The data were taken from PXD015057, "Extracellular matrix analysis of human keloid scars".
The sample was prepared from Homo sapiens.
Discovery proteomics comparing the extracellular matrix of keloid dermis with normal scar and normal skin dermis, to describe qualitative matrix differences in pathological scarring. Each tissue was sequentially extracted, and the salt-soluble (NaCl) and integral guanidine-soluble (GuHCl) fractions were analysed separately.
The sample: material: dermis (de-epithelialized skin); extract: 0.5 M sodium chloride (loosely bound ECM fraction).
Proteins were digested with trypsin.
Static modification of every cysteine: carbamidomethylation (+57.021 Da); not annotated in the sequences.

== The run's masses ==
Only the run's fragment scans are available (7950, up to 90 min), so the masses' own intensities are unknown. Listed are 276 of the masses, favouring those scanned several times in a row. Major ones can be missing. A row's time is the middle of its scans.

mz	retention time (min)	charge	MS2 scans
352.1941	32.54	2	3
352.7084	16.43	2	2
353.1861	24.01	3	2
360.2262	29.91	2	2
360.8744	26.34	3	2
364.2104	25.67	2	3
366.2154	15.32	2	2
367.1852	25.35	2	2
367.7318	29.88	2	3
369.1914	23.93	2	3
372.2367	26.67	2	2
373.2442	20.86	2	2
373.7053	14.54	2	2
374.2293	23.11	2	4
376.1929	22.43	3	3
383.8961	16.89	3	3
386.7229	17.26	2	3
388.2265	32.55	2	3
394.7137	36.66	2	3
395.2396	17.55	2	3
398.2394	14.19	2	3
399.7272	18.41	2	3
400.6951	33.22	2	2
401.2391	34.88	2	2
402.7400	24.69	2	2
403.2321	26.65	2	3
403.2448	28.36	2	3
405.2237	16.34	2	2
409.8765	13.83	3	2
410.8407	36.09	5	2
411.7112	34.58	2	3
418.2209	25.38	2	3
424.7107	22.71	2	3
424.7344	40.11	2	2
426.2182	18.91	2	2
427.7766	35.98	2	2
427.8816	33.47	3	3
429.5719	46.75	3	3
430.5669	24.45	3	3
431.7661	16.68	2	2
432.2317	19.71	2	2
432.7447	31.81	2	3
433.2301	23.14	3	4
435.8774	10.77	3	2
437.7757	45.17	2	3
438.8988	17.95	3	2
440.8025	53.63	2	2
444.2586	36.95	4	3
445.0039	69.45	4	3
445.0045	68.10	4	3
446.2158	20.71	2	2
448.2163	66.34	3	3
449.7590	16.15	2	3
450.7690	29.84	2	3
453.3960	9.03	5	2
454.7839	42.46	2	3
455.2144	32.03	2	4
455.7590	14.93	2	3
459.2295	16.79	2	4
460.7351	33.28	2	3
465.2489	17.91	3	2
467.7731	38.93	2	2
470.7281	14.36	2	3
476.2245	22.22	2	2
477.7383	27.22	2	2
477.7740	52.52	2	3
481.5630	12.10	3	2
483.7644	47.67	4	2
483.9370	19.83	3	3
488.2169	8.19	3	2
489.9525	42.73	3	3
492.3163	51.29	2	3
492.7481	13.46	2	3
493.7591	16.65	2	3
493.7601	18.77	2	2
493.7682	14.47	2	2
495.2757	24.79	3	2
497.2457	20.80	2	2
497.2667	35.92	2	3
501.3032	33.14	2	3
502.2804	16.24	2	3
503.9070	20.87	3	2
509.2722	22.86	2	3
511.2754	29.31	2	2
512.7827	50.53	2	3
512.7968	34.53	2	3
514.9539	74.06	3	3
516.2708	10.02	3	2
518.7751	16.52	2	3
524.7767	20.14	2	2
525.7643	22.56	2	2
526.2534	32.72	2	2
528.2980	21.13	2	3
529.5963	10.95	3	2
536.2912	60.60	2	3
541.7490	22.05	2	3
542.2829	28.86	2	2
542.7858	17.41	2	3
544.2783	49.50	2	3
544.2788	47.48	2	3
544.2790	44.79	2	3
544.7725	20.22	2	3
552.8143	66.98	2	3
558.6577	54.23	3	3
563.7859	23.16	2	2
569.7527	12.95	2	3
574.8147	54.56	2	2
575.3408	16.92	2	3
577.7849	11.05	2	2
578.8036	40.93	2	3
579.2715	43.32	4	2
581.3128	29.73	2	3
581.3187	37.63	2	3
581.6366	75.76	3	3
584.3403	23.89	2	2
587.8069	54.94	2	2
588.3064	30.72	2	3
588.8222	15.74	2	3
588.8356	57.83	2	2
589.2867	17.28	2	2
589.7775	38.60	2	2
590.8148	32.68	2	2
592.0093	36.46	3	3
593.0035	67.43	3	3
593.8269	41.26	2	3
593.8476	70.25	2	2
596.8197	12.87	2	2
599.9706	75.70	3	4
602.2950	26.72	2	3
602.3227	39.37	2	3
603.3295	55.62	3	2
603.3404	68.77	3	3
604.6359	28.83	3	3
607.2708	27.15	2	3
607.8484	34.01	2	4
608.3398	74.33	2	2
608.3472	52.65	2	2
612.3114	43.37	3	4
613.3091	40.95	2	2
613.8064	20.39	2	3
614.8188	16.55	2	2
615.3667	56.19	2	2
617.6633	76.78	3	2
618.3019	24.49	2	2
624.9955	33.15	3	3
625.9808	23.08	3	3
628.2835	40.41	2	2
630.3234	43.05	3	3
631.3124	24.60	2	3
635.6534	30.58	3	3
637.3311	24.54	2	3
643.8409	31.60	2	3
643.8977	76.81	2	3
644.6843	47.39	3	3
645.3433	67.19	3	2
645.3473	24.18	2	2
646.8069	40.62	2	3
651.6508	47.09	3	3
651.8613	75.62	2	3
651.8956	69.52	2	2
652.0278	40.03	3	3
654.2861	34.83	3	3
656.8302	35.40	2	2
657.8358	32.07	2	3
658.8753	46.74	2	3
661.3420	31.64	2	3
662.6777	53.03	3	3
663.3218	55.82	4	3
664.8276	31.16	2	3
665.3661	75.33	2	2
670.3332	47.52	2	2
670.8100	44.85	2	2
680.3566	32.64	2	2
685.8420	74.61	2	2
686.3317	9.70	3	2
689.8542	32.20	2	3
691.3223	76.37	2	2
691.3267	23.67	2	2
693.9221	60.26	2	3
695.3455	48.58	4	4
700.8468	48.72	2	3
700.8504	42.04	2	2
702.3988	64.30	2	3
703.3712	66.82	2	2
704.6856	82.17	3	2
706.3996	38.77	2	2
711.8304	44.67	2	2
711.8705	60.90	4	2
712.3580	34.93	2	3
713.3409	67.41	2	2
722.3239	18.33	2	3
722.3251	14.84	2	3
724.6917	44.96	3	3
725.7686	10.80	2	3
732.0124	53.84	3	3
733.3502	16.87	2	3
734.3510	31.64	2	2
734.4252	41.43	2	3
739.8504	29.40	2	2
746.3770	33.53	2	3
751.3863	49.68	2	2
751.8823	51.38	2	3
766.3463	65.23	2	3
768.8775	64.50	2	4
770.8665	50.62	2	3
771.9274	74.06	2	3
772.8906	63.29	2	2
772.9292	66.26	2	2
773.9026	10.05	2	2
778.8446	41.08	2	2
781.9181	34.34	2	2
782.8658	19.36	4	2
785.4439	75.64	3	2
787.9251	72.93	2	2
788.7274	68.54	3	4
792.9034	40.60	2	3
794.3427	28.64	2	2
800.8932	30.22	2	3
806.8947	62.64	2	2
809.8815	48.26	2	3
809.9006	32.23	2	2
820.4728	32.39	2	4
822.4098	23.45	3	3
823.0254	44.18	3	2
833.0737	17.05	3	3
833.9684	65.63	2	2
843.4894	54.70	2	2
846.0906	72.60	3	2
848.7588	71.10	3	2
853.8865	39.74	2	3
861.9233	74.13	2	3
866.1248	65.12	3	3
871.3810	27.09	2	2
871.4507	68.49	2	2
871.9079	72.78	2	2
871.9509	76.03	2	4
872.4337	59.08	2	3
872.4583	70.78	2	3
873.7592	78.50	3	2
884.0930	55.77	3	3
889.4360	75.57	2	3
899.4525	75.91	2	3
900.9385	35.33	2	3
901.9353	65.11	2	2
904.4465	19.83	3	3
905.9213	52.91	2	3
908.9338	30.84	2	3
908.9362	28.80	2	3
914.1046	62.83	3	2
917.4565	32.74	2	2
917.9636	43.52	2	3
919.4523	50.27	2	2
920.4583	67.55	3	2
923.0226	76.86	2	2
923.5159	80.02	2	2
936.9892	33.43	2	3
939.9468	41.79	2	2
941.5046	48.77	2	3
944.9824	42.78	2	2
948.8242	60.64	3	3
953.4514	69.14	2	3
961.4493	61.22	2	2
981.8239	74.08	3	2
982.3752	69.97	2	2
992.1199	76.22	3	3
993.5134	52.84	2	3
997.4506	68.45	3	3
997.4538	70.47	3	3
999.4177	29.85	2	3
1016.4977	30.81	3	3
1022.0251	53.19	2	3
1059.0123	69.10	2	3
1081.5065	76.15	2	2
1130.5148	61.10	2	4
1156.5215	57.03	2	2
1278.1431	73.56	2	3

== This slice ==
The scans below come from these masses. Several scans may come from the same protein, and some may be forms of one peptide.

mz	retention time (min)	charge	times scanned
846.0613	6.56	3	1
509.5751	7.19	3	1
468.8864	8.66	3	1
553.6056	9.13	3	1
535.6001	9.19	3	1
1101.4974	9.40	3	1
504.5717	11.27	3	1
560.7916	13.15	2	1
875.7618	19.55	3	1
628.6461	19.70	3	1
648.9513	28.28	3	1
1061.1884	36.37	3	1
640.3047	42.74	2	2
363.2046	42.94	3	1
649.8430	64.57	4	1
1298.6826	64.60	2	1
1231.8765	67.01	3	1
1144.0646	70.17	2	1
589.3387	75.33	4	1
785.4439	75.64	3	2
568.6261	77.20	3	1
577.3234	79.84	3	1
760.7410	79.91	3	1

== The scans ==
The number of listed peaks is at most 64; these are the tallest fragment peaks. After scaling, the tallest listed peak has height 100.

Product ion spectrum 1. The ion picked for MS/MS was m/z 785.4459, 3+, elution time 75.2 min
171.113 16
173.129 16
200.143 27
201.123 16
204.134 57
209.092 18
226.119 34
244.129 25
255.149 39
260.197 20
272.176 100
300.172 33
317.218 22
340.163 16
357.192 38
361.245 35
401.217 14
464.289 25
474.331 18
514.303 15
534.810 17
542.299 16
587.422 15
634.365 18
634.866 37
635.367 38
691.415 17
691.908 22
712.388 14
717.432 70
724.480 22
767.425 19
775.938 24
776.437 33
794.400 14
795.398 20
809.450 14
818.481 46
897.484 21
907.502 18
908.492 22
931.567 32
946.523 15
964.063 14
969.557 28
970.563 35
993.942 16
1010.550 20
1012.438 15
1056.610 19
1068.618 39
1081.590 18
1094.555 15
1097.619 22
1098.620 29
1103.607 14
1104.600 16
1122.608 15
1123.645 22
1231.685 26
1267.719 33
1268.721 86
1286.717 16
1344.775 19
Suggested sequence: DKNALQNIILYHLTPGVFIGK
Estimated confidence: confident
Matched peaks: {"int. IG": 171.113, "y2": 204.134, "b2-H2O": 226.119, "b2": 244.129, "y3": 317.218, "b3-H2O": 340.163, "int. PGVF": 401.217, "y4": 464.289, "a5": 514.303, "y10++": 534.810, "b5": 542.299, "b11-H2O++": 634.866, "b11-H2O++ iso1": 635.367, "b12++": 712.388, "y7": 717.432, "y8": 818.481, "b8": 897.484, "y9": 931.567, "b9": 1010.550, "y10": 1068.618, "b20++": 1104.600, "b10": 1123.645, "y11": 1231.685, "b11-H2O": 1268.721, "b11": 1286.717, "y12": 1344.775}

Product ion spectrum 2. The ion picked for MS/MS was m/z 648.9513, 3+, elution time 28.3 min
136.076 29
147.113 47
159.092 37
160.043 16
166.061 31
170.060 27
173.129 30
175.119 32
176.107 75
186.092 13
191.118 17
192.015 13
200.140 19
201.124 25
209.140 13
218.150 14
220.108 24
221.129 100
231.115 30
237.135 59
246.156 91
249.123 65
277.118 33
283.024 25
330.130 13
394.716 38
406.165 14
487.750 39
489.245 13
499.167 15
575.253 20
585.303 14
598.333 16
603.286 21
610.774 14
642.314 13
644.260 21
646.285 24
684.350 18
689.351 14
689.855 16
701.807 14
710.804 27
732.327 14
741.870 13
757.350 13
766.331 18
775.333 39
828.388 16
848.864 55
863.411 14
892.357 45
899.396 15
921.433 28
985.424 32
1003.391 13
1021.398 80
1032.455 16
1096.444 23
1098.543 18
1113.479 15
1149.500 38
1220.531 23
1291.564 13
Suggested sequence: FTFEEAAKECENQDAR
Estimated confidence: confident
Matched peaks: {"y1": 175.119, "int. AK": 200.140, "a2": 221.129, "b2-H2O": 231.115, "y2": 246.156, "b2": 249.123, "int. FE": 277.118, "int. EEA": 330.130, "y4": 489.245, "y9++": 575.253, "y5": 603.286, "y10++": 610.774, "y11++": 646.285, "y12-H2O++": 701.807, "y12++": 710.804, "y6": 732.327, "y13-H2O++": 766.331, "y13++": 775.333, "y14++": 848.864, "y7": 892.357, "y15++": 899.396, "y8-H2O": 1003.391, "y8": 1021.398, "y9": 1149.500, "y10": 1220.531, "y11": 1291.564}

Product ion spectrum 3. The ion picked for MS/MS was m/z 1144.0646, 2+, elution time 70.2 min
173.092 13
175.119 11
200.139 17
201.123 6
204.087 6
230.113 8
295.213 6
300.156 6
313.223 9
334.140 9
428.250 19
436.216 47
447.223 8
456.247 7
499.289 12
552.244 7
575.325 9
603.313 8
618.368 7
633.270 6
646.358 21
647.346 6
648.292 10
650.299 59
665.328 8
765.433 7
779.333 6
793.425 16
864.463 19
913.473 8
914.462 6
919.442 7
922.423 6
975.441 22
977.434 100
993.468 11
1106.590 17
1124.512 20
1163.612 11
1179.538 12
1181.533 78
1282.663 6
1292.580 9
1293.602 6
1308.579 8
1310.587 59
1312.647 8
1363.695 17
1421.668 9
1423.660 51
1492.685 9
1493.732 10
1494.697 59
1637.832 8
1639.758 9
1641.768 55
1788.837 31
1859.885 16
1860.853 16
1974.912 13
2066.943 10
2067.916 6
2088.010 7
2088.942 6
Suggested sequence: AKLDAFFALEGFPTEPN[Deamidated]SSSR isolated at M+2
Estimated confidence: probable
Matched peaks: {"y1": 175.119, "b2": 200.139, "b3-H2O": 295.213, "int. LDA": 300.156, "b3": 313.223, "int. DAF": 334.140, "b4": 428.250, "y4": 436.216, "int. LDAF": 447.223, "b5": 499.289, "b6": 646.358, "y6": 648.292, "a7": 765.433, "b7": 793.425, "b8": 864.463, "y9": 975.441, "b10": 1106.590, "b11": 1163.612, "y11": 1179.538, "y12": 1308.579, "y13": 1421.668, "y14": 1492.685, "b15": 1637.832, "y15": 1639.758}

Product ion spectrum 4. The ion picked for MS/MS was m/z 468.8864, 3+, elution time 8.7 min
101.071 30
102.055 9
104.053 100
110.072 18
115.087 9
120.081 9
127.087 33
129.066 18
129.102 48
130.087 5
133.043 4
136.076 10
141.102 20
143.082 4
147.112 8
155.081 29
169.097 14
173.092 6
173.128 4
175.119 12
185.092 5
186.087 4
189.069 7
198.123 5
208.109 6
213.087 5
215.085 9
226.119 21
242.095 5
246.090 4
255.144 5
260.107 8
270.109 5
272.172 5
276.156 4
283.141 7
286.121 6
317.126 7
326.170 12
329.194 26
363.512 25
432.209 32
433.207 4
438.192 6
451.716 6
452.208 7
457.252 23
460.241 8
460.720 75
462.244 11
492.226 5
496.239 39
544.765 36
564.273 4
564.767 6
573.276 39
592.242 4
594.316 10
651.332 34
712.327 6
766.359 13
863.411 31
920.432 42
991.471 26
Suggested sequence: GAMGPAGPDGHQGPR
Estimated confidence: confident
Matched peaks: {"a2": 101.071, "M immonium": 104.053, "H immonium": 110.072, "int. GP-CO": 127.087, "b2": 129.066, "int. PA-CO": 141.102, "int. GP": 155.081, "int. PA": 169.097, "y1": 175.119, "int. PD-CO": 185.092, "int. QG": 186.087, "int. MG": 189.069, "int. PD": 213.087, "int. GPA": 226.119, "b3-H2O": 242.095, "y2-NH3": 255.144, "b3": 260.107, "int. GPD": 270.109, "y2": 272.172, "int. QGP": 283.141, "int. MGP": 286.121, "b4": 317.126, "y6++": 326.170, "y3": 329.194, "y8++": 432.209, "y9-H2O++": 451.716, "y9-NH3++": 452.208, "y4": 457.252, "y9++": 460.720, "y10++": 496.239, "y11++": 544.765, "y12-H2O++": 564.273, "y12-NH3++": 564.767, "y12++": 573.276, "y5": 594.316, "y6": 651.332, "y7": 766.359, "y8": 863.411, "y9": 920.432, "y10": 991.471}

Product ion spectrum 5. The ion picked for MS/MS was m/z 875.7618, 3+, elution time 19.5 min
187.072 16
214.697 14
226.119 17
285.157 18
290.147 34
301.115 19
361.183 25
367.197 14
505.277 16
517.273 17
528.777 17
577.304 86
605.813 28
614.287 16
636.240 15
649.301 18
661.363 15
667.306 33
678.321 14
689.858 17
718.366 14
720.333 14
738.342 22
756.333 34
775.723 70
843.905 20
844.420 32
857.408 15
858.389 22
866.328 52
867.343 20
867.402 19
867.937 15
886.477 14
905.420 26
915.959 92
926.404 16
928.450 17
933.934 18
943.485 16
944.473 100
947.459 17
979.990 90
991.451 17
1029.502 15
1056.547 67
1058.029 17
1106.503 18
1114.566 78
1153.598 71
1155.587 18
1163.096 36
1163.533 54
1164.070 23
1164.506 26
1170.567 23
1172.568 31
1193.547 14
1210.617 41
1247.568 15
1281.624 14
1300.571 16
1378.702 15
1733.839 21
Suggested sequence: no peptide assigned

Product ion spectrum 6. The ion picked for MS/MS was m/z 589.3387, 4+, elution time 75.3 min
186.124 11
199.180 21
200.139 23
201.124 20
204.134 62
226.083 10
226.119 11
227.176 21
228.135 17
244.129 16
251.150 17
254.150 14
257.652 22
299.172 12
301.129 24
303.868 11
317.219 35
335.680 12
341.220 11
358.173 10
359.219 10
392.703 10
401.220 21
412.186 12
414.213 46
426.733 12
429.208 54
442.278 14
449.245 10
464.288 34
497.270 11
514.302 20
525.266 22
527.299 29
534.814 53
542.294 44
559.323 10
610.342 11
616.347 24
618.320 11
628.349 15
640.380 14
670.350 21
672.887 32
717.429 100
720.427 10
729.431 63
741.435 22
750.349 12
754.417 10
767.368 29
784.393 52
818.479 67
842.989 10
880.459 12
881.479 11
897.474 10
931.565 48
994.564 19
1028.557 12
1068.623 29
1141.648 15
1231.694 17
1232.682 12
The same neutral mass as scan 1, at another charge and at about the same time. Shared peaks include scan 1's y3, y4, y7, y8, y9, y10, y10++ and y11.
Suggested sequence: DKNALQNIILYHLTPGVFIGK
Estimated confidence: confident
Matched peaks: {"y2-H2O": 186.124, "int. II-CO": 199.180, "int. NI-CO": 200.139, "y2": 204.134, "b2-H2O": 226.119, "int. II": 227.176, "int. NI": 228.135, "b2": 244.129, "int. HL": 251.150, "int. PGV": 254.150, "int. NAL": 299.172, "int. YH": 301.129, "y3": 317.219, "b6++": 335.680, "int. NII": 341.220, "b3": 358.173, "y7++": 359.219, "b7++": 392.703, "int. PGVF": 401.220, "b4-NH3": 412.186, "int. LYH": 414.213, "b4": 429.208, "b8++": 449.245, "y4": 464.288, "b9-NH3++": 497.270, "a5": 514.302, "b5-NH3": 525.266, "int. ILYH": 527.299, "y10++": 534.814, "b5": 542.294, "y11++": 616.347, "b6": 670.350, "y12++": 672.887, "y7": 717.429, "y13-H2O++": 720.427, "y13++": 729.431, "b7-NH3": 767.368, "b7": 784.393, "y8": 818.479, "y15++": 842.989, "b8-NH3": 880.459, "b8": 897.474, "y9": 931.565, "y10": 1068.623, "y11": 1231.694}

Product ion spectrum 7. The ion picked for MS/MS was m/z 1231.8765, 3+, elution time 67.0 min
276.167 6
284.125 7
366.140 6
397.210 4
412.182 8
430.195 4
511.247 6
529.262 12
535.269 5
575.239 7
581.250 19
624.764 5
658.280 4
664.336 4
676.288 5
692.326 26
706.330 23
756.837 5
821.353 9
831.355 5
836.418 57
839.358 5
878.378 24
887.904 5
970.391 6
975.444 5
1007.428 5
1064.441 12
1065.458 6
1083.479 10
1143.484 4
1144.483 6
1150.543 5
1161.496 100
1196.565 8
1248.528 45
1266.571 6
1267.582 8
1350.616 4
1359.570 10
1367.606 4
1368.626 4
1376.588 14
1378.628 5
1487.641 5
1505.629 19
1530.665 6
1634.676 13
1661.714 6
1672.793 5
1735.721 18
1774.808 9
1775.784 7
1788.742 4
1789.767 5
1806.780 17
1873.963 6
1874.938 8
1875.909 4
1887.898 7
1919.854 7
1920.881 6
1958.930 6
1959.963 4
Suggested sequence: ADDKVYPGEQYTYMLLATEEQSPGEGDGNCVTR
Estimated confidence: probable
Matched peaks: {"y2": 276.167, "int. PGE": 284.125, "b4-H2O": 412.182, "b4": 430.195, "b5-H2O": 511.247, "b5": 529.262, "y4": 535.269, "y11++": 581.250, "y12++": 624.764, "b6": 692.326, "y6": 706.330, "b13-H2O++": 756.837, "y7": 821.353, "b14++": 831.355, "y8": 878.378, "b15++": 887.904, "b9": 975.444, "y9": 1007.428, "y10": 1064.441, "y11-H2O": 1143.484, "y11-NH3": 1144.483, "b20-H2O++": 1150.543, "y11": 1161.496, "y12": 1248.528, "b11": 1266.571, "b11 iso1": 1267.582, "y13-NH3": 1359.570, "b12": 1367.606, "y13": 1376.588, "y14-H2O": 1487.641, "y14": 1505.629, "b13": 1530.665, "y15": 1634.676, "b14": 1661.714, "y16": 1735.721, "b15": 1774.808, "y17-H2O": 1788.742, "y17": 1806.780, "b16": 1887.898, "y18": 1919.854, "b17": 1958.930}

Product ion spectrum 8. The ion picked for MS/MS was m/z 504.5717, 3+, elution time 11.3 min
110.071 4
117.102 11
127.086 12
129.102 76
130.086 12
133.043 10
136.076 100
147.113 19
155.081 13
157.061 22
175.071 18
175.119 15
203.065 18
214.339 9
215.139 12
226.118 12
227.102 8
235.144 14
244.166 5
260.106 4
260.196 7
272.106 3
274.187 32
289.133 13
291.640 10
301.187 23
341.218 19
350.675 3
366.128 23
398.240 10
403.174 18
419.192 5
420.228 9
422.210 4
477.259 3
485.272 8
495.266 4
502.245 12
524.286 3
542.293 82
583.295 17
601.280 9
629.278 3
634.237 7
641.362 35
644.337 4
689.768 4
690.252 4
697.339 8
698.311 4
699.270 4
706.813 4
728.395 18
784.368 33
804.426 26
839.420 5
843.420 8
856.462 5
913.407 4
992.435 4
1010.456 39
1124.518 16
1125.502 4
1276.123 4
Suggested sequence: VCKNPESNYCLK
Estimated confidence: confident
Matched peaks: {"y1-H2O": 129.102, "y1-NH3": 130.086, "C(cam) immonium": 133.043, "Y immonium": 136.076, "y1": 147.113, "b2": 260.106, "y2": 260.196, "b5-NH3++": 291.640, "int. CKN": 403.174, "y3": 420.228, "b4": 502.245, "y4": 583.295, "y5": 697.339, "y11-NH3++": 698.311, "y11++": 706.813, "y6": 784.368, "y7": 913.407, "y8-H2O": 992.435, "y8": 1010.456, "y9": 1124.518}

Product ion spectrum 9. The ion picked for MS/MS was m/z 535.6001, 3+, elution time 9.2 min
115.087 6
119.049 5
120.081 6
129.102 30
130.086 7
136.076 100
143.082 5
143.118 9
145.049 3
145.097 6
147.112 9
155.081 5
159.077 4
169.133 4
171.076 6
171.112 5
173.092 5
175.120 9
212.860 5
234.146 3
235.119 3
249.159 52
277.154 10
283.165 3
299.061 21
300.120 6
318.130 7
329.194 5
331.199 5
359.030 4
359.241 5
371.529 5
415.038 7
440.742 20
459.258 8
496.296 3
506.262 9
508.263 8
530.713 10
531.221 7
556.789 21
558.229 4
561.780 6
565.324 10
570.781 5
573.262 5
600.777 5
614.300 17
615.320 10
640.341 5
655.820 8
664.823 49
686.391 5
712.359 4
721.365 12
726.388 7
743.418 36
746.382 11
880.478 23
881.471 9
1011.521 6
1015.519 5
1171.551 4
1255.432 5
Suggested sequence: YLTSEMHGARPGASK
Estimated confidence: confident
Matched peaks: {"y1-H2O": 129.102, "y1-NH3": 130.086, "Y immonium": 136.076, "y1": 147.112, "int. PG": 155.081, "int. AS": 159.077, "y4-NH3++": 173.092, "y2": 234.146, "a2": 249.159, "b2": 277.154, "int. TSE-H2O": 300.120, "int. TSE": 318.130, "y9++": 440.742, "y5": 459.258, "y10++": 506.262, "y11-H2O++": 561.780, "y11++": 570.781, "y12++": 614.300, "y13-H2O++": 655.820, "y13++": 664.823, "y7": 686.391, "y14-H2O++": 712.359, "y14++": 721.365, "y8-NH3": 726.388, "y8": 743.418, "y9": 880.478, "y10": 1011.521}

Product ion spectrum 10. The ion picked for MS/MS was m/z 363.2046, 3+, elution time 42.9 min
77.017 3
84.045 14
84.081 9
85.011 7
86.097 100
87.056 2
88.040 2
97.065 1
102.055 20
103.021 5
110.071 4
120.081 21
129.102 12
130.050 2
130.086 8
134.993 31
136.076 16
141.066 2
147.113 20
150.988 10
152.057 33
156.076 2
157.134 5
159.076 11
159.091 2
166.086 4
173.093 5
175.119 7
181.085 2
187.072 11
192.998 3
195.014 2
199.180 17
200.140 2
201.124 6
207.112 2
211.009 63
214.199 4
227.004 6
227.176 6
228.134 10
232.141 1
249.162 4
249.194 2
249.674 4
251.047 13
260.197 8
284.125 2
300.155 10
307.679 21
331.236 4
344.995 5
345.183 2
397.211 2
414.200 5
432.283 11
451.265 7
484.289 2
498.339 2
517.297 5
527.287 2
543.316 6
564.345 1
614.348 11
Suggested sequence: DALNIETAIK
Estimated confidence: confident
Matched peaks: {"E-H2O immonium": 84.045, "K-NH3 immonium": 84.081, "L/I immonium": 86.097, "N immonium": 87.056, "a1": 88.040, "E immonium": 102.055, "y1-H2O": 129.102, "y1-NH3": 130.086, "y1": 147.113, "a2": 159.076, "b2": 187.072, "y2": 260.197, "b3": 300.155, "y3": 331.236, "b4": 414.200, "y4": 432.283, "b5": 527.287, "y5-H2O": 543.316}

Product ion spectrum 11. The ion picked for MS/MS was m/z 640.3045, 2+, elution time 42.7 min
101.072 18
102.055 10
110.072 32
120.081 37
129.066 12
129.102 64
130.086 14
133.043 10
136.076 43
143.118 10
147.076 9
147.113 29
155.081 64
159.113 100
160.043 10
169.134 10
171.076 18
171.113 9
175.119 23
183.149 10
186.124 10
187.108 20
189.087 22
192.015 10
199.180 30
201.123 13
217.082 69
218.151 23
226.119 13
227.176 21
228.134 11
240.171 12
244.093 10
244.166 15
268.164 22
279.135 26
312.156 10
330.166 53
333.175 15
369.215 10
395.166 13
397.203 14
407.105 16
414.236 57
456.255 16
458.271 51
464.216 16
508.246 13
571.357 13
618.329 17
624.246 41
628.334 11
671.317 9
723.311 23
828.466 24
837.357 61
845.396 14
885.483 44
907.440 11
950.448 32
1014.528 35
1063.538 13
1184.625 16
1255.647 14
Suggested sequence: TDLLNVCMDAK
Estimated confidence: confident
Matched peaks: {"y1-H2O": 129.102, "y1-NH3": 130.086, "C(cam) immonium": 133.043, "y1": 147.113, "a2": 189.087, "y2-NH3": 201.123, "b2": 217.082, "y2": 218.151, "b3-H2O": 312.156, "b3": 330.166, "y3": 333.175, "int. CMD": 407.105, "y4": 464.216, "y5": 624.246, "y6": 723.311, "y7": 837.357, "y8": 950.448, "y9": 1063.538}

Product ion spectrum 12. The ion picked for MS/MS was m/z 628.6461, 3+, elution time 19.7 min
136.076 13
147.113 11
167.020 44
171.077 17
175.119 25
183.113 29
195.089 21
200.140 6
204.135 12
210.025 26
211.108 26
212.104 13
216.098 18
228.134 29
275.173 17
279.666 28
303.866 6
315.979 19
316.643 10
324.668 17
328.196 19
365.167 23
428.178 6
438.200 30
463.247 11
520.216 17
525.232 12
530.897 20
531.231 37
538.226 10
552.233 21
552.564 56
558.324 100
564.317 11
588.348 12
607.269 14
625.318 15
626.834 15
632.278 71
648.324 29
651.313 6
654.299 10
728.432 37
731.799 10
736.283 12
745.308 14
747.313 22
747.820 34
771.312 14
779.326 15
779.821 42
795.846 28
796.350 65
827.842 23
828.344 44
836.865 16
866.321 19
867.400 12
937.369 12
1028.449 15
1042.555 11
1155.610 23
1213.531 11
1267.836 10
Suggested sequence: ADGPPHGGVQYEMVSVLK
Estimated confidence: unlikely
Matched peaks: {"Y immonium": 136.076, "y1": 147.113, "a3": 216.098, "b7++": 316.643, "b5": 438.200, "y11++": 626.834, "b7": 632.278}

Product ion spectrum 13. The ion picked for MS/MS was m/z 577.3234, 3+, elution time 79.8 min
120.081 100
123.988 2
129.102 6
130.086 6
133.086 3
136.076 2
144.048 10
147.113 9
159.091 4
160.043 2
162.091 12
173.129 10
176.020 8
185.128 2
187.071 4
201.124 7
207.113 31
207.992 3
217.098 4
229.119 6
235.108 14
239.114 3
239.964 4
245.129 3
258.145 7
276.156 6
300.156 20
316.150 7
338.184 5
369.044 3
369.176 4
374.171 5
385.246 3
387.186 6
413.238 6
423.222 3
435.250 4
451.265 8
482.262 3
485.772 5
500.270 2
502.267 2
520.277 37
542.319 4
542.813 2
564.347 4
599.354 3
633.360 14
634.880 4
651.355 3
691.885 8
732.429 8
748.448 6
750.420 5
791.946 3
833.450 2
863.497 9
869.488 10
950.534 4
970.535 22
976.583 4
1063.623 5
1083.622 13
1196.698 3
Suggested sequence: FSLDALITHVLPFEK
Estimated confidence: confident
Matched peaks: {"F immonium": 120.081, "y1-H2O": 129.102, "y1-NH3": 130.086, "y1": 147.113, "int. SL-CO": 173.129, "int. AL": 185.128, "int. DA": 187.071, "int. SL": 201.124, "a2": 207.113, "b2-H2O": 217.098, "int. LD": 229.119, "b2": 235.108, "int. TH": 239.114, "int. PF": 245.129, "y2-H2O": 258.145, "y2": 276.156, "int. LDA": 300.156, "int. SLD": 316.150, "int. THV": 338.184, "int. PFE": 374.171, "int. SLDA": 387.186, "int. LDAL": 413.238, "y3": 423.222, "y7++": 435.250, "int. ITHV": 451.265, "y8++": 485.772, "y4-H2O": 502.267, "y4": 520.277, "y9++": 542.319, "y5": 633.360, "y12++": 691.885, "y6": 732.429, "y14++": 791.946, "y7": 869.488, "y8": 970.535, "y9": 1083.622, "y10": 1196.698}

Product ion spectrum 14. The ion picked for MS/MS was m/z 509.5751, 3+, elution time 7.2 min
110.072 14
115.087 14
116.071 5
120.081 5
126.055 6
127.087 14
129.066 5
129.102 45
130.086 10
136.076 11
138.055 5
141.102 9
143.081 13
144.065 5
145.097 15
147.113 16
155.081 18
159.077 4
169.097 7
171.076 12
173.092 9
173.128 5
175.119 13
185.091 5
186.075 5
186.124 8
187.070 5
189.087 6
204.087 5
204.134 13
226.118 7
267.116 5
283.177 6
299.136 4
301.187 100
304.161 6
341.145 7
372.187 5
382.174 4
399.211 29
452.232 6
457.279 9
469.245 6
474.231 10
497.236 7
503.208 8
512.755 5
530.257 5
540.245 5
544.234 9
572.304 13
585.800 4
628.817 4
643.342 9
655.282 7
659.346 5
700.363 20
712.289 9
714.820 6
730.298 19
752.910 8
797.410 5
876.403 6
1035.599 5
Suggested sequence: unassigned

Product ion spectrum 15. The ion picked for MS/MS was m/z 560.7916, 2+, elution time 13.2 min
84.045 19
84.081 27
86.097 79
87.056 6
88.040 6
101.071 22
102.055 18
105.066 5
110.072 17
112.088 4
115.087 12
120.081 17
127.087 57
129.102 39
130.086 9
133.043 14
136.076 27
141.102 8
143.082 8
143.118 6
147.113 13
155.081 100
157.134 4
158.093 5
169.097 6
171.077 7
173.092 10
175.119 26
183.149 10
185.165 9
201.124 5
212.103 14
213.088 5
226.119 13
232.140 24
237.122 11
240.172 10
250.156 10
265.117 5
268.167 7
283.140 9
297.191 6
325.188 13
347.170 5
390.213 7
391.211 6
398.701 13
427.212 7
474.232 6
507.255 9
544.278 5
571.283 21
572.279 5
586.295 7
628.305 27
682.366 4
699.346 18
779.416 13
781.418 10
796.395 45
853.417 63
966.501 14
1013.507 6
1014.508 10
Suggested sequence: GPIGPAGPP[Oxidation]GER
Estimated confidence: likely
Matched peaks: {"E-H2O immonium": 84.045, "L/I immonium": 86.097, "E immonium": 102.055, "R-NH3 immonium": 112.088, "a2": 127.087, "int. PA-CO": 141.102, "int. P[Oxidation]G-CO": 143.082, "b2": 155.081, "y1-NH3": 158.093, "int. PA": 169.097, "int. P[Oxidation]G": 171.077, "y1": 175.119, "int. GPA": 226.119, "a3": 240.172, "b3-H2O": 250.156, "b3": 268.167, "int. GPAG": 283.140, "a4": 297.191, "b4": 325.188, "y8++": 398.701, "y9++": 427.212, "y4": 474.232, "y5": 571.283, "y6": 628.305, "y7": 699.346, "y8": 796.395, "y9": 853.417, "y10": 966.501}

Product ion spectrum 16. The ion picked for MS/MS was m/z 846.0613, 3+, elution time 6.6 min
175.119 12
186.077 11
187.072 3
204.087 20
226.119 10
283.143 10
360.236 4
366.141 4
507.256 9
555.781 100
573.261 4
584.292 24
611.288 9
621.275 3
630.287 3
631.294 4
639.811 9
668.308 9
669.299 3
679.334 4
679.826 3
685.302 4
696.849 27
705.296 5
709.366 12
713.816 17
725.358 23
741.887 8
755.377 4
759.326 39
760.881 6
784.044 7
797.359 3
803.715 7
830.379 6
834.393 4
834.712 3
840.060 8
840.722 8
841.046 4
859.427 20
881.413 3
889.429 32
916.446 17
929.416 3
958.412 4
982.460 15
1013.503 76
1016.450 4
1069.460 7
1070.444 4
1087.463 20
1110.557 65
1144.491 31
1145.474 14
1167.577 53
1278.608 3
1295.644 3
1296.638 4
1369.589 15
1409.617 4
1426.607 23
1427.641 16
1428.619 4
Suggested sequence: no peptide assigned

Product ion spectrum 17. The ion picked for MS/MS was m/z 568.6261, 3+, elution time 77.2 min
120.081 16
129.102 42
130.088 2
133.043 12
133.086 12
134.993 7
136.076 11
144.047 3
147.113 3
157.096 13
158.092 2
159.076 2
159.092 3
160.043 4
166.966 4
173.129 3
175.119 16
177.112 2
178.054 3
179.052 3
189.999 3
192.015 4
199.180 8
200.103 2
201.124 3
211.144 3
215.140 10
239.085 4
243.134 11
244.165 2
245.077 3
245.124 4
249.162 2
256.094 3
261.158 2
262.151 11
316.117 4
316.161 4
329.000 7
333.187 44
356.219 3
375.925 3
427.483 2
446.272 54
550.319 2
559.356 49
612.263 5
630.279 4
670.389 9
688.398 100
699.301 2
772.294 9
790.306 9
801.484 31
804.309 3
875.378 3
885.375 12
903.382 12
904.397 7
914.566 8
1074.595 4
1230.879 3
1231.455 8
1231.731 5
Suggested sequence: GVGTDEACLIEILASR
Estimated confidence: confident
Matched peaks: {"a2": 129.102, "C(cam) immonium": 133.043, "b2": 157.096, "y1-NH3": 158.092, "int. GT": 159.076, "y1": 175.119, "int. IE-CO": 215.140, "int. IE": 243.134, "int. DE": 245.077, "y2-NH3": 245.124, "y2": 262.151, "y3-NH3": 316.161, "y3": 333.187, "int. LIE": 356.219, "y4": 446.272, "y5": 559.356, "b7-H2O": 612.263, "b7": 630.279, "y6-H2O": 670.389, "y6": 688.398, "b8-H2O": 772.294, "b8": 790.306, "y7": 801.484, "b9-H2O": 885.375, "b9": 903.382, "y8": 914.566, "y9": 1074.595}

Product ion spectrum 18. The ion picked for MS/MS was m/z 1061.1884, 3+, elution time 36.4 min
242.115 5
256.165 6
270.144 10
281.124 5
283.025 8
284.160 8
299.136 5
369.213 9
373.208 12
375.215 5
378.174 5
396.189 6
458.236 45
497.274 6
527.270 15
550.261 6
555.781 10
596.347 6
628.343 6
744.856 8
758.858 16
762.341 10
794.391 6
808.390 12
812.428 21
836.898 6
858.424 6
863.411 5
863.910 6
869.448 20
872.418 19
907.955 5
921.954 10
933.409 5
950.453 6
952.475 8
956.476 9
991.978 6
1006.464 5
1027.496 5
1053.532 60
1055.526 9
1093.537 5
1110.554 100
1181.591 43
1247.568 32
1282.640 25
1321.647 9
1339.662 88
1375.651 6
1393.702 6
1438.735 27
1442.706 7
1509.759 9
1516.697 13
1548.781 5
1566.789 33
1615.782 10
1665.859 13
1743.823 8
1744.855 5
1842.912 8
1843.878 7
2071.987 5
Suggested sequence: unassigned

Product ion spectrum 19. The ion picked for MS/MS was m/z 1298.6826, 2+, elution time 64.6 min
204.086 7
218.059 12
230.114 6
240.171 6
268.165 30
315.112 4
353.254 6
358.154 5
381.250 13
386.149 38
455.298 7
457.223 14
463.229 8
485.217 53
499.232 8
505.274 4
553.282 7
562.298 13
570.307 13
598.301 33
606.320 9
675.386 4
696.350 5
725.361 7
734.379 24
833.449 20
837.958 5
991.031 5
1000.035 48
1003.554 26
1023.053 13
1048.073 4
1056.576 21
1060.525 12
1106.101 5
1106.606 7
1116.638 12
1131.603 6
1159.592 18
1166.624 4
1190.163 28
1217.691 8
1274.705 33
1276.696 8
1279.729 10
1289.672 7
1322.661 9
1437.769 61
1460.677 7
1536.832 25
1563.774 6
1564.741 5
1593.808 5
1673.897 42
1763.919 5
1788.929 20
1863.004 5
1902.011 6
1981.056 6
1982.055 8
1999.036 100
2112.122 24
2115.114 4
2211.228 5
Suggested sequence: GCPAVLPIDHVYGTLGIVGATTTQR
Estimated confidence: confident
Matched peaks: {"b2": 218.059, "int. TQ": 230.114, "int. PAV": 268.165, "b3": 315.112, "a4": 358.154, "int. PAVL": 381.250, "b4": 386.149, "a5": 457.223, "int. PIDH": 463.229, "b5": 485.217, "y4": 505.274, "int. PIDHV": 562.298, "a6": 570.307, "b6": 598.301, "y5": 606.320, "int. PIDHVY": 725.361, "y7": 734.379, "y8": 833.449, "y19-H2O++": 991.031, "y19++": 1000.035, "y10": 1003.554, "y20-NH3++": 1048.073, "y20++": 1056.576, "b10": 1060.525, "y21++": 1106.101, "y21++ iso1": 1106.606, "y11": 1116.638, "a11": 1131.603, "b11": 1159.592, "y23++": 1190.163, "y12": 1217.691, "y13": 1274.705, "precursor-H2O++": 1289.672, "b12": 1322.661, "y14": 1437.769, "y15": 1536.832, "b15": 1593.808, "y16": 1673.897, "b17": 1763.919, "y17": 1788.929, "y18": 1902.011, "y19-H2O": 1981.056, "y19-H2O iso1": 1982.055, "y21": 2211.228}

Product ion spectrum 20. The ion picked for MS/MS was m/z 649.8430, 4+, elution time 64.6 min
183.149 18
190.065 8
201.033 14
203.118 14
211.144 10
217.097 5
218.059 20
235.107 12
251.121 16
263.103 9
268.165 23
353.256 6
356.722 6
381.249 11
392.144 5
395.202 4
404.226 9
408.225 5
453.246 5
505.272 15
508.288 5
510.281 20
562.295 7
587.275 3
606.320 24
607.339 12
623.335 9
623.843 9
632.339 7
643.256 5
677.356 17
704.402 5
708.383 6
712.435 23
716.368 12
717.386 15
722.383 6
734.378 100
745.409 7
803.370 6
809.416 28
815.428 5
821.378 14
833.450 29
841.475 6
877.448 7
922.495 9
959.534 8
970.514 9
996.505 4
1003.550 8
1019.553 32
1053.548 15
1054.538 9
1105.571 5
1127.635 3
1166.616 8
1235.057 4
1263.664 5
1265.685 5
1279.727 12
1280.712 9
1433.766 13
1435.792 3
The same neutral mass as scan 19, in a different charge state and at about the same time. Recurring here: that scan's b2, y4, y5, y7, y8 and y10.
Suggested sequence: GCPAVLPIDHVYGTLGIVGATTTQR
Estimated confidence: probable
Matched peaks: {"a2": 190.065, "b2": 218.059, "int. PAV": 268.165, "int. PAVL": 381.249, "y3": 404.226, "y8-H2O++": 408.225, "y4": 505.272, "int. PIDHV": 562.295, "y5": 606.320, "y6": 677.356, "y7-H2O": 716.368, "y7": 734.378, "y8-H2O": 815.428, "y8": 833.450, "y10": 1003.550}

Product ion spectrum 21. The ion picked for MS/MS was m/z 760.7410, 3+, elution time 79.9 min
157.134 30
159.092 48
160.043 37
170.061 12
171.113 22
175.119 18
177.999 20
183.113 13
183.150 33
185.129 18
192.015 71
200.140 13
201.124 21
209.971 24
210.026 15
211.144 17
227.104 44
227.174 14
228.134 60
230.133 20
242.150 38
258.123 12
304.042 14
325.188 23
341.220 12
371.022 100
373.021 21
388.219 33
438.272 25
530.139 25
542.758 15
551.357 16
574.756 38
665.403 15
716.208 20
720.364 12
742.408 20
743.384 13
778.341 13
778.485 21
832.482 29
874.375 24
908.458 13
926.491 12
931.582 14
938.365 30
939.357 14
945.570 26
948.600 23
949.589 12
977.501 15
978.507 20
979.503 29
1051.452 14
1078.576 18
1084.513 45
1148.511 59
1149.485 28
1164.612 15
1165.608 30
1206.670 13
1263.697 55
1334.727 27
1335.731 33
Suggested sequence: LNLPINIIGLAPLCENM[Oxidation]PSGK
Estimated confidence: confident
Matched peaks: {"a2": 200.140, "b2": 228.134, "int. GLA": 242.150, "int. NLP": 325.188, "b3": 341.220, "y4": 388.219, "b4": 438.272, "y10-CH4SO++": 542.758, "b5": 551.357, "y10++": 574.756, "b6": 665.403, "y7": 778.341, "b7": 778.485, "y8-CH4SO": 874.375, "y8": 938.365, "b9": 948.600, "y9": 1051.452, "y10-CH4SO": 1084.513, "y10": 1148.511}

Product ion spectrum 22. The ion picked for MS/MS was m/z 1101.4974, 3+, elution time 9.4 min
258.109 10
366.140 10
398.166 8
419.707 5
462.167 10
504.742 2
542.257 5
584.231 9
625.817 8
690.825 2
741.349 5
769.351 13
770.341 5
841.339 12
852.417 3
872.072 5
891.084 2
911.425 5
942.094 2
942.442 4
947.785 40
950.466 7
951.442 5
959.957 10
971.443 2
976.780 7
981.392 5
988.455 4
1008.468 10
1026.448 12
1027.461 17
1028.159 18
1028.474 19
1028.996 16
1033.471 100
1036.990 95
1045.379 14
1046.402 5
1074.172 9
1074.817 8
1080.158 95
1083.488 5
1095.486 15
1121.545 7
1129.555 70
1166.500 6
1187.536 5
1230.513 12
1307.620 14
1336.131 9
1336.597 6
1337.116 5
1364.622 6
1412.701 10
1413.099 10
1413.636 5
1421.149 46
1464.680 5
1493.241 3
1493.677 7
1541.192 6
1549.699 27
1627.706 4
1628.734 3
Suggested sequence: GM[Oxidation]P[Oxidation]GSP[Oxidation]GGPGSDGKPGPP[Oxidation]GSQGESGRP[Oxidation]GPP[Oxidation]GPSGPR
Estimated confidence: unlikely
Matched peaks: {"int. P[Oxidation]GS": 258.109, "b5-CH4SO": 398.166, "b5": 462.167, "int. PGSDGK": 542.257, "y13++": 625.817, "y19++": 911.425, "y10": 950.466, "y20-NH3++": 951.442, "y20++": 959.957, "b12-CH4SO": 981.392, "y21++": 988.455, "y22-NH3++": 1028.474, "y34+++": 1033.471, "y22++": 1036.990, "b12": 1045.379, "precursor-CH4SO+++": 1080.158, "precursor-H2O+++": 1095.486, "y24++": 1129.555, "b14": 1230.513, "y28++": 1307.620, "y29++": 1336.131, "y30++": 1364.622, "y31++": 1421.149, "y32++": 1464.680, "y34-NH3++": 1541.192, "y34++": 1549.699}

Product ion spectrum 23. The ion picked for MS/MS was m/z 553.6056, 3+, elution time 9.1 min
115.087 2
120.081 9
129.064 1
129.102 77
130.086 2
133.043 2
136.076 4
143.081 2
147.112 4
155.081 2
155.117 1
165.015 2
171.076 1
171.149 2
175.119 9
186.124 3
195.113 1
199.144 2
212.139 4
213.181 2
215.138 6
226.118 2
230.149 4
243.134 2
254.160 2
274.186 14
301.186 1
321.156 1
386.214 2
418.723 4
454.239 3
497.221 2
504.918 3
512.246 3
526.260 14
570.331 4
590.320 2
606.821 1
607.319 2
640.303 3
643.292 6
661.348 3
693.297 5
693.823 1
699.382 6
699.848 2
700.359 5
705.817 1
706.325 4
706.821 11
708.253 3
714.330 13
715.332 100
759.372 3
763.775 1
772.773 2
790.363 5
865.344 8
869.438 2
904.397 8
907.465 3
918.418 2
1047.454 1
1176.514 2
Suggested sequence: no confident match

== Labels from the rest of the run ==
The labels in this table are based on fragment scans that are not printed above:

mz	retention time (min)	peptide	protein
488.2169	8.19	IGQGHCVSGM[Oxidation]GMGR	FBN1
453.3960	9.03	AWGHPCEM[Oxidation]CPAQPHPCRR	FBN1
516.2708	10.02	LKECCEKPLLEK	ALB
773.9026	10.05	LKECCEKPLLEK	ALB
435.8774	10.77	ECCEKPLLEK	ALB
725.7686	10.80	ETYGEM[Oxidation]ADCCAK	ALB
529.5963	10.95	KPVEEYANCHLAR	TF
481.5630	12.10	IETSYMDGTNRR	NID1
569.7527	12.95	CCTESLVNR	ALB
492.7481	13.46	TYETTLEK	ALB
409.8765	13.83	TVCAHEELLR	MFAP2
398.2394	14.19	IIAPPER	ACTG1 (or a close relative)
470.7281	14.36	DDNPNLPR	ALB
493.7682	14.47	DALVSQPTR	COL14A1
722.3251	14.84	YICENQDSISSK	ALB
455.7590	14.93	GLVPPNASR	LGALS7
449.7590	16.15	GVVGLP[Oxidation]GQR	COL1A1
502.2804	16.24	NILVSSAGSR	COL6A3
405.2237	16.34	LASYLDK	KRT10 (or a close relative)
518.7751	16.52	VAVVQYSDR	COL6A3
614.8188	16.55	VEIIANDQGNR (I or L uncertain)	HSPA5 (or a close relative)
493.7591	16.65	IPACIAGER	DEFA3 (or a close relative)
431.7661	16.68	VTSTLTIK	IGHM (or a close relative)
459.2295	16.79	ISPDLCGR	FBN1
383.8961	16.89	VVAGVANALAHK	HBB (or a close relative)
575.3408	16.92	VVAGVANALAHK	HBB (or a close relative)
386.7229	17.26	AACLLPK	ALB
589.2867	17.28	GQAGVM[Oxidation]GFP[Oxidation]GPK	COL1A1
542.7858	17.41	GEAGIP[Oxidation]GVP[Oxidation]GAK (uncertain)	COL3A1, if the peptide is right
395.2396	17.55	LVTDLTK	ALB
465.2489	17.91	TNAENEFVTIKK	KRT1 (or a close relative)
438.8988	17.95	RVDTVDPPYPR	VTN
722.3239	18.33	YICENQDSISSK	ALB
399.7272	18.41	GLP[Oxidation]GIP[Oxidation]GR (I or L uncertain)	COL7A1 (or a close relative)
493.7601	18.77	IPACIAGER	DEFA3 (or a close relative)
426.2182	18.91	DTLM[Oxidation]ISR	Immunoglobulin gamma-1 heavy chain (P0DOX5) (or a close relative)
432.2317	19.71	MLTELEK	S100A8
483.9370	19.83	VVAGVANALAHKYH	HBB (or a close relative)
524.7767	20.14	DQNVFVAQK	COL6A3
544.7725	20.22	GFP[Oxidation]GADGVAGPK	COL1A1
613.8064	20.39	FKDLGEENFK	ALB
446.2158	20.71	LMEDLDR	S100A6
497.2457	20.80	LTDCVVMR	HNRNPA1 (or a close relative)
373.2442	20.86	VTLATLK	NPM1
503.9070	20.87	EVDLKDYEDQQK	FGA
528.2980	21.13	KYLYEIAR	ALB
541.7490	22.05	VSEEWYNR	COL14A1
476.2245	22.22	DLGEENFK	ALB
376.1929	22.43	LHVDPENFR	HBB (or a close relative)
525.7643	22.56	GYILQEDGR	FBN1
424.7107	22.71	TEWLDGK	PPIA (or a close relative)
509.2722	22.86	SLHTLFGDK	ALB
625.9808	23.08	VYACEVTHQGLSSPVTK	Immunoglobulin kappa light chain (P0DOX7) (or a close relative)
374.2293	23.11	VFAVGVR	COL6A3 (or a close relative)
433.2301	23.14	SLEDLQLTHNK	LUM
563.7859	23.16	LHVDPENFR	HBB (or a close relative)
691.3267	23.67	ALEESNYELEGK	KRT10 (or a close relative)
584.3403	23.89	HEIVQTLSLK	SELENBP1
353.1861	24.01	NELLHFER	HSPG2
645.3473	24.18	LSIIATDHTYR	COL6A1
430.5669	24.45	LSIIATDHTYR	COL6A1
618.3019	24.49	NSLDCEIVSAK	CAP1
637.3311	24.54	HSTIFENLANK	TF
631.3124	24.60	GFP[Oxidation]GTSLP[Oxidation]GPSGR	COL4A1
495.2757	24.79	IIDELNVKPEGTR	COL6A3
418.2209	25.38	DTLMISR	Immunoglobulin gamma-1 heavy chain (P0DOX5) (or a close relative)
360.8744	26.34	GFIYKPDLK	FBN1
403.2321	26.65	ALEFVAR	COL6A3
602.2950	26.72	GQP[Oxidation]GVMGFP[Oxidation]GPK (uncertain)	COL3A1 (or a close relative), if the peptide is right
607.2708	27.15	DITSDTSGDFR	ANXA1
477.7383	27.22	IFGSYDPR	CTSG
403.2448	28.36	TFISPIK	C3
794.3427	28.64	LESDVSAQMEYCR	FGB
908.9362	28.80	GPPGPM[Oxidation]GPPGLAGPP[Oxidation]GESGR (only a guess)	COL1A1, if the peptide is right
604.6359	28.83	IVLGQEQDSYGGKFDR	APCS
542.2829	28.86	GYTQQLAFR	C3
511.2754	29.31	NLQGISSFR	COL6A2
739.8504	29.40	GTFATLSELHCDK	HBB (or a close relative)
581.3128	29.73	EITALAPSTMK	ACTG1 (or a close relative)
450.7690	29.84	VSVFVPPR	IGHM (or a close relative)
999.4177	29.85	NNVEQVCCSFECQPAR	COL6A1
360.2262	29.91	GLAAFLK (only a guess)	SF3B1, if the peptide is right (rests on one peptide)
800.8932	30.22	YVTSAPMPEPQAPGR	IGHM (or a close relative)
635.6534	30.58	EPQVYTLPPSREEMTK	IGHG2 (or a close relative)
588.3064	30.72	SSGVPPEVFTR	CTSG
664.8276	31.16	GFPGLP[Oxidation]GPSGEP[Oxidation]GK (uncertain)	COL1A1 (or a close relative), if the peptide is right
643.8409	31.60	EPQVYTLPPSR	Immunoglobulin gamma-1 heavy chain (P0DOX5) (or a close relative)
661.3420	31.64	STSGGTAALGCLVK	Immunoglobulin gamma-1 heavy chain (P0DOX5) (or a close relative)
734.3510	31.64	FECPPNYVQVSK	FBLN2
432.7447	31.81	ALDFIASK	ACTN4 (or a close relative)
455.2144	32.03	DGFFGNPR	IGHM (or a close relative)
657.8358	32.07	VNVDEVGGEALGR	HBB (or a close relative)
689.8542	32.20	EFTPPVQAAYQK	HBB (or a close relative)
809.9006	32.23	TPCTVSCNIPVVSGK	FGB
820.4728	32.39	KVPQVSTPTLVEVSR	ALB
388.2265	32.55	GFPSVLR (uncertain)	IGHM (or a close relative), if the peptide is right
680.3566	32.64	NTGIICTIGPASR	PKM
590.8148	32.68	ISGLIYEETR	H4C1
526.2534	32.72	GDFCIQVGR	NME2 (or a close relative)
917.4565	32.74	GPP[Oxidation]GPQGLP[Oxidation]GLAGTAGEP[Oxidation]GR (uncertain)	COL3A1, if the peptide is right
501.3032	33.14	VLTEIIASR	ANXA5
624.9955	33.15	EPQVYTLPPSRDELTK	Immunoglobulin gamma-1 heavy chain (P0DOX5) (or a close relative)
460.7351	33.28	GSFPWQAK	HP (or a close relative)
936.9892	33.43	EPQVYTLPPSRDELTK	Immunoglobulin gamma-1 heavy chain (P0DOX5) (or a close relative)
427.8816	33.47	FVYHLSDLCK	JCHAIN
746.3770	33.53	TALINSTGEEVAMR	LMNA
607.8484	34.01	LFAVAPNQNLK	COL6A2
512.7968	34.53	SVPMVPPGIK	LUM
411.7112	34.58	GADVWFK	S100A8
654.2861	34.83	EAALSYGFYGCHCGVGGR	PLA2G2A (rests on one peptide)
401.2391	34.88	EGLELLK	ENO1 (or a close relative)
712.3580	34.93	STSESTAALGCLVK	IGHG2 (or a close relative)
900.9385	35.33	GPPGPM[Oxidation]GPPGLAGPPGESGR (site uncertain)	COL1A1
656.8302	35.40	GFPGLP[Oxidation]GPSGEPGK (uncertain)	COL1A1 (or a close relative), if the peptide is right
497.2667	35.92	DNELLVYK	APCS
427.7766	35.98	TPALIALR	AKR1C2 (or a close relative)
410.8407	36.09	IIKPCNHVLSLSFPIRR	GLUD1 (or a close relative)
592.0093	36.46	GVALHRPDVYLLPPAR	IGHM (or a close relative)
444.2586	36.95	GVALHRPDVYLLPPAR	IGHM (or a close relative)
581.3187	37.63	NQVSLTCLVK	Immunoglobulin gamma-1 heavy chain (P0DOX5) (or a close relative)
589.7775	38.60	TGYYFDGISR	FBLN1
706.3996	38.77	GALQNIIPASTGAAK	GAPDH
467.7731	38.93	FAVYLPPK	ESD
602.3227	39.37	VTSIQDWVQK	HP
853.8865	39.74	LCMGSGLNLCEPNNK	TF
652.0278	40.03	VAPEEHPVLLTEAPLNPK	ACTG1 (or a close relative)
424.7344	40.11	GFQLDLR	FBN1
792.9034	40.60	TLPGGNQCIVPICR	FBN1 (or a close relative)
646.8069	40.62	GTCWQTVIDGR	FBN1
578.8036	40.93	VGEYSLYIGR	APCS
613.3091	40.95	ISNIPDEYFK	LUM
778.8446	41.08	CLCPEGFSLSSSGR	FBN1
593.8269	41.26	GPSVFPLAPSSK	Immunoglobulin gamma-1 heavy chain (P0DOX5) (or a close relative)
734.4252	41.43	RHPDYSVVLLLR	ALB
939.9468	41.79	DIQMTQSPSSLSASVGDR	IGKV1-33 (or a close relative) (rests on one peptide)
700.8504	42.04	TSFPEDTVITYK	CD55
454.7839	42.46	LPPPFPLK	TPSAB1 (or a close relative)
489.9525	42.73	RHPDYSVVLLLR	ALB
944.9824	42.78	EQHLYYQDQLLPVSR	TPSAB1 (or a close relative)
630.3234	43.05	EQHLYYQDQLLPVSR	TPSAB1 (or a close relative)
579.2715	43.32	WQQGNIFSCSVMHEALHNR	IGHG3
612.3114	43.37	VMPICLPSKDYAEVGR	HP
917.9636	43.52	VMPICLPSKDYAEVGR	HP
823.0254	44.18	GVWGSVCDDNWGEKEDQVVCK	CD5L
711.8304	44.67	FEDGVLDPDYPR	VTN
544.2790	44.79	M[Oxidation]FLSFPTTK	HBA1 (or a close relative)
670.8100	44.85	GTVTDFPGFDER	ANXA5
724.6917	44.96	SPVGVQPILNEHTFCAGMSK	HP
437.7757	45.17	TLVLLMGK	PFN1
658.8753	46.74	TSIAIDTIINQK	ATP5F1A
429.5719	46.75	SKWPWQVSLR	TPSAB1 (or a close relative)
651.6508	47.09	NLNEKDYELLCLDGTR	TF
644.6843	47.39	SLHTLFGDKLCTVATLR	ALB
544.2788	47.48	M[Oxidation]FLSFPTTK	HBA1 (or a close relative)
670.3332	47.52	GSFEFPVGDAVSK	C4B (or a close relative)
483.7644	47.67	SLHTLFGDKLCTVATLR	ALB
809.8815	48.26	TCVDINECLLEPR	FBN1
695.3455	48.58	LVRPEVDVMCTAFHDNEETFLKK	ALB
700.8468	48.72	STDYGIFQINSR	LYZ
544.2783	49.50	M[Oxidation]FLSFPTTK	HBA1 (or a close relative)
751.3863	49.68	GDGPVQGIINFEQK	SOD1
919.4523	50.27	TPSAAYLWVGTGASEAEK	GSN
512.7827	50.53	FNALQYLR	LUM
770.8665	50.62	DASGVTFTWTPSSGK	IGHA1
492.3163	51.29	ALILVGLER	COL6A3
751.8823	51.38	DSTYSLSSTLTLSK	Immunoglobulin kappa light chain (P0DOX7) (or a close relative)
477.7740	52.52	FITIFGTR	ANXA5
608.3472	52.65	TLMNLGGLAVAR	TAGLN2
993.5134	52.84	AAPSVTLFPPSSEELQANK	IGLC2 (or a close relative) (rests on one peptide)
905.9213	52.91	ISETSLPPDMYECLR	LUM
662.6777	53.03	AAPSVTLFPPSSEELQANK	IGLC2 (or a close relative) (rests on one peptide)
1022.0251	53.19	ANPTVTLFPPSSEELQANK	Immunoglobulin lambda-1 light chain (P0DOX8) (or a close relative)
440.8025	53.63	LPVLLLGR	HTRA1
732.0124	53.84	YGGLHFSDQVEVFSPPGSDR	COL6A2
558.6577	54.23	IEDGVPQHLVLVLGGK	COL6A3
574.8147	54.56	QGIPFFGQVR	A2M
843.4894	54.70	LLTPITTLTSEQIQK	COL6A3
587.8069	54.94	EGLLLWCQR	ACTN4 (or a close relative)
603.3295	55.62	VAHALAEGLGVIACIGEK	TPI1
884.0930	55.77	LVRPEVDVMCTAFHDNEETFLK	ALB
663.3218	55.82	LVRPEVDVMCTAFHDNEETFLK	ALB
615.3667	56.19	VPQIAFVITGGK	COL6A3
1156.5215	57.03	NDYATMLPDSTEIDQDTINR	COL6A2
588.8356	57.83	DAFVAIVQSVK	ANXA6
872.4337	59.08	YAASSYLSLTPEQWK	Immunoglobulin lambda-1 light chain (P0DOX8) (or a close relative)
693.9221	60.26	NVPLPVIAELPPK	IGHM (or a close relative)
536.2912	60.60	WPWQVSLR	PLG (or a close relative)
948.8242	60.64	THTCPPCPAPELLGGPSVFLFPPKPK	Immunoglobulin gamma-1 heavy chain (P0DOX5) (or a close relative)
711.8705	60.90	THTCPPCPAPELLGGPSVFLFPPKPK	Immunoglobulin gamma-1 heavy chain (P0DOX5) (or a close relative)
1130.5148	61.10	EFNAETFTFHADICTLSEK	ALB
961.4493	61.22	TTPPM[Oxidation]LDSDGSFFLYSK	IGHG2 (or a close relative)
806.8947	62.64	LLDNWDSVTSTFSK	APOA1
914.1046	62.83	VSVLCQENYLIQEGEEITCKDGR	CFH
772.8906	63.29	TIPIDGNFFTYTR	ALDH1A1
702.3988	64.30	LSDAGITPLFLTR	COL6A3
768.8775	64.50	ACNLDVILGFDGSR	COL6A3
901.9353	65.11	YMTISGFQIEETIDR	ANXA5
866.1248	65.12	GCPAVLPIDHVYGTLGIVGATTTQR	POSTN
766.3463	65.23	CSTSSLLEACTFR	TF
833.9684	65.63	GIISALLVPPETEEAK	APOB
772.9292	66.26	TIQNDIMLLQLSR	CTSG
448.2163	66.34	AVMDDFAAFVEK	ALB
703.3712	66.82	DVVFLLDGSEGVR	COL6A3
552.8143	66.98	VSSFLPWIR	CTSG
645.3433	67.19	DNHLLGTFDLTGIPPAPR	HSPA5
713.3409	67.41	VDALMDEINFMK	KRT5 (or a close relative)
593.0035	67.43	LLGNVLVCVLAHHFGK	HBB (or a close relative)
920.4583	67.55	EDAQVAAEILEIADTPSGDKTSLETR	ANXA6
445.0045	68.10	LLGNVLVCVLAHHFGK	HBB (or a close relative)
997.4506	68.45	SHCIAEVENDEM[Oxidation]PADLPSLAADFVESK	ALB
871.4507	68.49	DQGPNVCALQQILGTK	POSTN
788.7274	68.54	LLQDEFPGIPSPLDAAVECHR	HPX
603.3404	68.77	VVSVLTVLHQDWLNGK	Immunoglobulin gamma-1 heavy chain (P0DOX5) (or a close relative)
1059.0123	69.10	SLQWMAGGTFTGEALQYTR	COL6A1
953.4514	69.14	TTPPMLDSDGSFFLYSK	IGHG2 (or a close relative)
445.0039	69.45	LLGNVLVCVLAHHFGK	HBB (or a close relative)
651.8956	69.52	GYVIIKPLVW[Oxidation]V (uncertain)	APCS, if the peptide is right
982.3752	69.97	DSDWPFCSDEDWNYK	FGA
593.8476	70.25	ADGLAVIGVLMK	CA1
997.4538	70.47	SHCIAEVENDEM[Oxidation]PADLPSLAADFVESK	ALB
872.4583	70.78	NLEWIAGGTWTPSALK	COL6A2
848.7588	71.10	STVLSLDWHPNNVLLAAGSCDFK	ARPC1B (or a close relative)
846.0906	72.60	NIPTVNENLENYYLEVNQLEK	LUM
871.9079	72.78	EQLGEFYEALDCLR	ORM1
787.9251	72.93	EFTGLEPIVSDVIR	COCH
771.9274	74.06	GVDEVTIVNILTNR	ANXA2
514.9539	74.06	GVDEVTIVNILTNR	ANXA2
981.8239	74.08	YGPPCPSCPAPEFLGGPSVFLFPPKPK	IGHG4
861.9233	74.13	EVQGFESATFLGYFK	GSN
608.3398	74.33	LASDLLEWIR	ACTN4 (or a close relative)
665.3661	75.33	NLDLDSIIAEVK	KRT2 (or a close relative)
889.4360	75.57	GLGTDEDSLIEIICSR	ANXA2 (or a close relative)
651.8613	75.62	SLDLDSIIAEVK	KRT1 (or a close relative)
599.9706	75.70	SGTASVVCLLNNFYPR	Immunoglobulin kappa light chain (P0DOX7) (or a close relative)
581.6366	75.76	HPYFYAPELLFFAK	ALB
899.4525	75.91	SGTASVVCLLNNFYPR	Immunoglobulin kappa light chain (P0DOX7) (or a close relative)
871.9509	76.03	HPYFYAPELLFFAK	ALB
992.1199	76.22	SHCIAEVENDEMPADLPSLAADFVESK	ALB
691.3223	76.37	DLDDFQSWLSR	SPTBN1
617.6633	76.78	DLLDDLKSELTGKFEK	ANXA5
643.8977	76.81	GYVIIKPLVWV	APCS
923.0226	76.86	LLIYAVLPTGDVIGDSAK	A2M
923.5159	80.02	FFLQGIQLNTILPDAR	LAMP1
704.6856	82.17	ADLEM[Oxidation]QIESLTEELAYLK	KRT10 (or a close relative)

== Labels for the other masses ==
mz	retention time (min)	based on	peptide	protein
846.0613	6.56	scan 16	unknown	-
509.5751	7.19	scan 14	unknown	-
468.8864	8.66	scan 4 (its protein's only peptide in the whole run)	GAMGPAGPDGHQGPR	COL17A1 (rests on one peptide)
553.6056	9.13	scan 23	unknown	-
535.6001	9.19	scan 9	YLTSEMHGARPGASK	VWF
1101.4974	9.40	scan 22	GM[Oxidation]P[Oxidation]GSP[Oxidation]GGPGSDGKPGPP[Oxidation]GSQGESGRP[Oxidation]GPP[Oxidation]GPSGPR (only a guess)	COL3A1, if the peptide is right
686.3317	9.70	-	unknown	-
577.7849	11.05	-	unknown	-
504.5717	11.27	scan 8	VCKNPESNYCLK	ADH1B
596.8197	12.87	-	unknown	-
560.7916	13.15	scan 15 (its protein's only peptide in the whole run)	GPIGPAGPP[Oxidation]GER (uncertain)	COLEC12, if the peptide is right (rests on one peptide)
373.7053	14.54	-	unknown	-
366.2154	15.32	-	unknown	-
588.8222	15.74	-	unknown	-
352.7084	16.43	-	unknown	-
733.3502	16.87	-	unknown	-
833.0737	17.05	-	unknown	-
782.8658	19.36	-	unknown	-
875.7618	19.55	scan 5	unknown	-
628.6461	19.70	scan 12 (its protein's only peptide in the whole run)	ADGPPHGGVQYEMVSVLK (only a guess)	PLXNA2, if the peptide is right (rests on one peptide)
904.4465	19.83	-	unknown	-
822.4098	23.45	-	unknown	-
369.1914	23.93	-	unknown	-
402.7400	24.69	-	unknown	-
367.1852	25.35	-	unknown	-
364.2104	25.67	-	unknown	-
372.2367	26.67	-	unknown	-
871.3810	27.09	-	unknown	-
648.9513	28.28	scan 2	FTFEEAAKECENQDAR	VCAN
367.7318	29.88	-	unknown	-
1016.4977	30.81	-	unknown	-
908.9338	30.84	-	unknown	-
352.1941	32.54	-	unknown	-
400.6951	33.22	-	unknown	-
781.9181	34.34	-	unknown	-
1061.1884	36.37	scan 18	unknown	-
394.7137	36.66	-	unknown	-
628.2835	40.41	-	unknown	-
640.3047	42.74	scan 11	TDLLNVCMDAK	FOLR2
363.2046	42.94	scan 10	DALNIETAIK	ANXA2 (or a close relative)
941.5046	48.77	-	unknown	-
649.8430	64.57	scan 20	GCPAVLPIDHVYGTLGIVGATTTQR	POSTN
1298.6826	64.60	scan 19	GCPAVLPIDHVYGTLGIVGATTTQR	POSTN
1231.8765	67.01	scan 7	ADDKVYPGEQYTYMLLATEEQSPGEGDGNCVTR	CP
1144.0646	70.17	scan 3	AKLDAFFALEGFPTEPN[Deamidated]SSSR isolated at M+2	SOD3
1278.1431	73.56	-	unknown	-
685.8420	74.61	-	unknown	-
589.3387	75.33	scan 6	DKNALQNIILYHLTPGVFIGK	POSTN
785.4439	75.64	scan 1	DKNALQNIILYHLTPGVFIGK	POSTN
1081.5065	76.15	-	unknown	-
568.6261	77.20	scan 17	GVGTDEACLIEILASR	ANXA11
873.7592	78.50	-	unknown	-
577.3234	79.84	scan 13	FSLDALITHVLPFEK	ADH1B (or a close relative)
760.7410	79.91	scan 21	LNLPINIIGLAPLCENM[Oxidation]PSGK	LAP3

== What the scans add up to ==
- Scans 1, 6, 19 and 20: 2 peptides of Periostin (POSTN, Q15063). These scans cover residues 91-115 and 555-575 of its 836 residues.
- Scans 8 and 13: 2 peptides of All-trans-retinol dehydrogenase [NAD(+)] ADH1B (ADH1B, P00325). These scans cover residues 103-114 and 341-355 of its 375 residues. 1 of the peptides could also come from a close relative.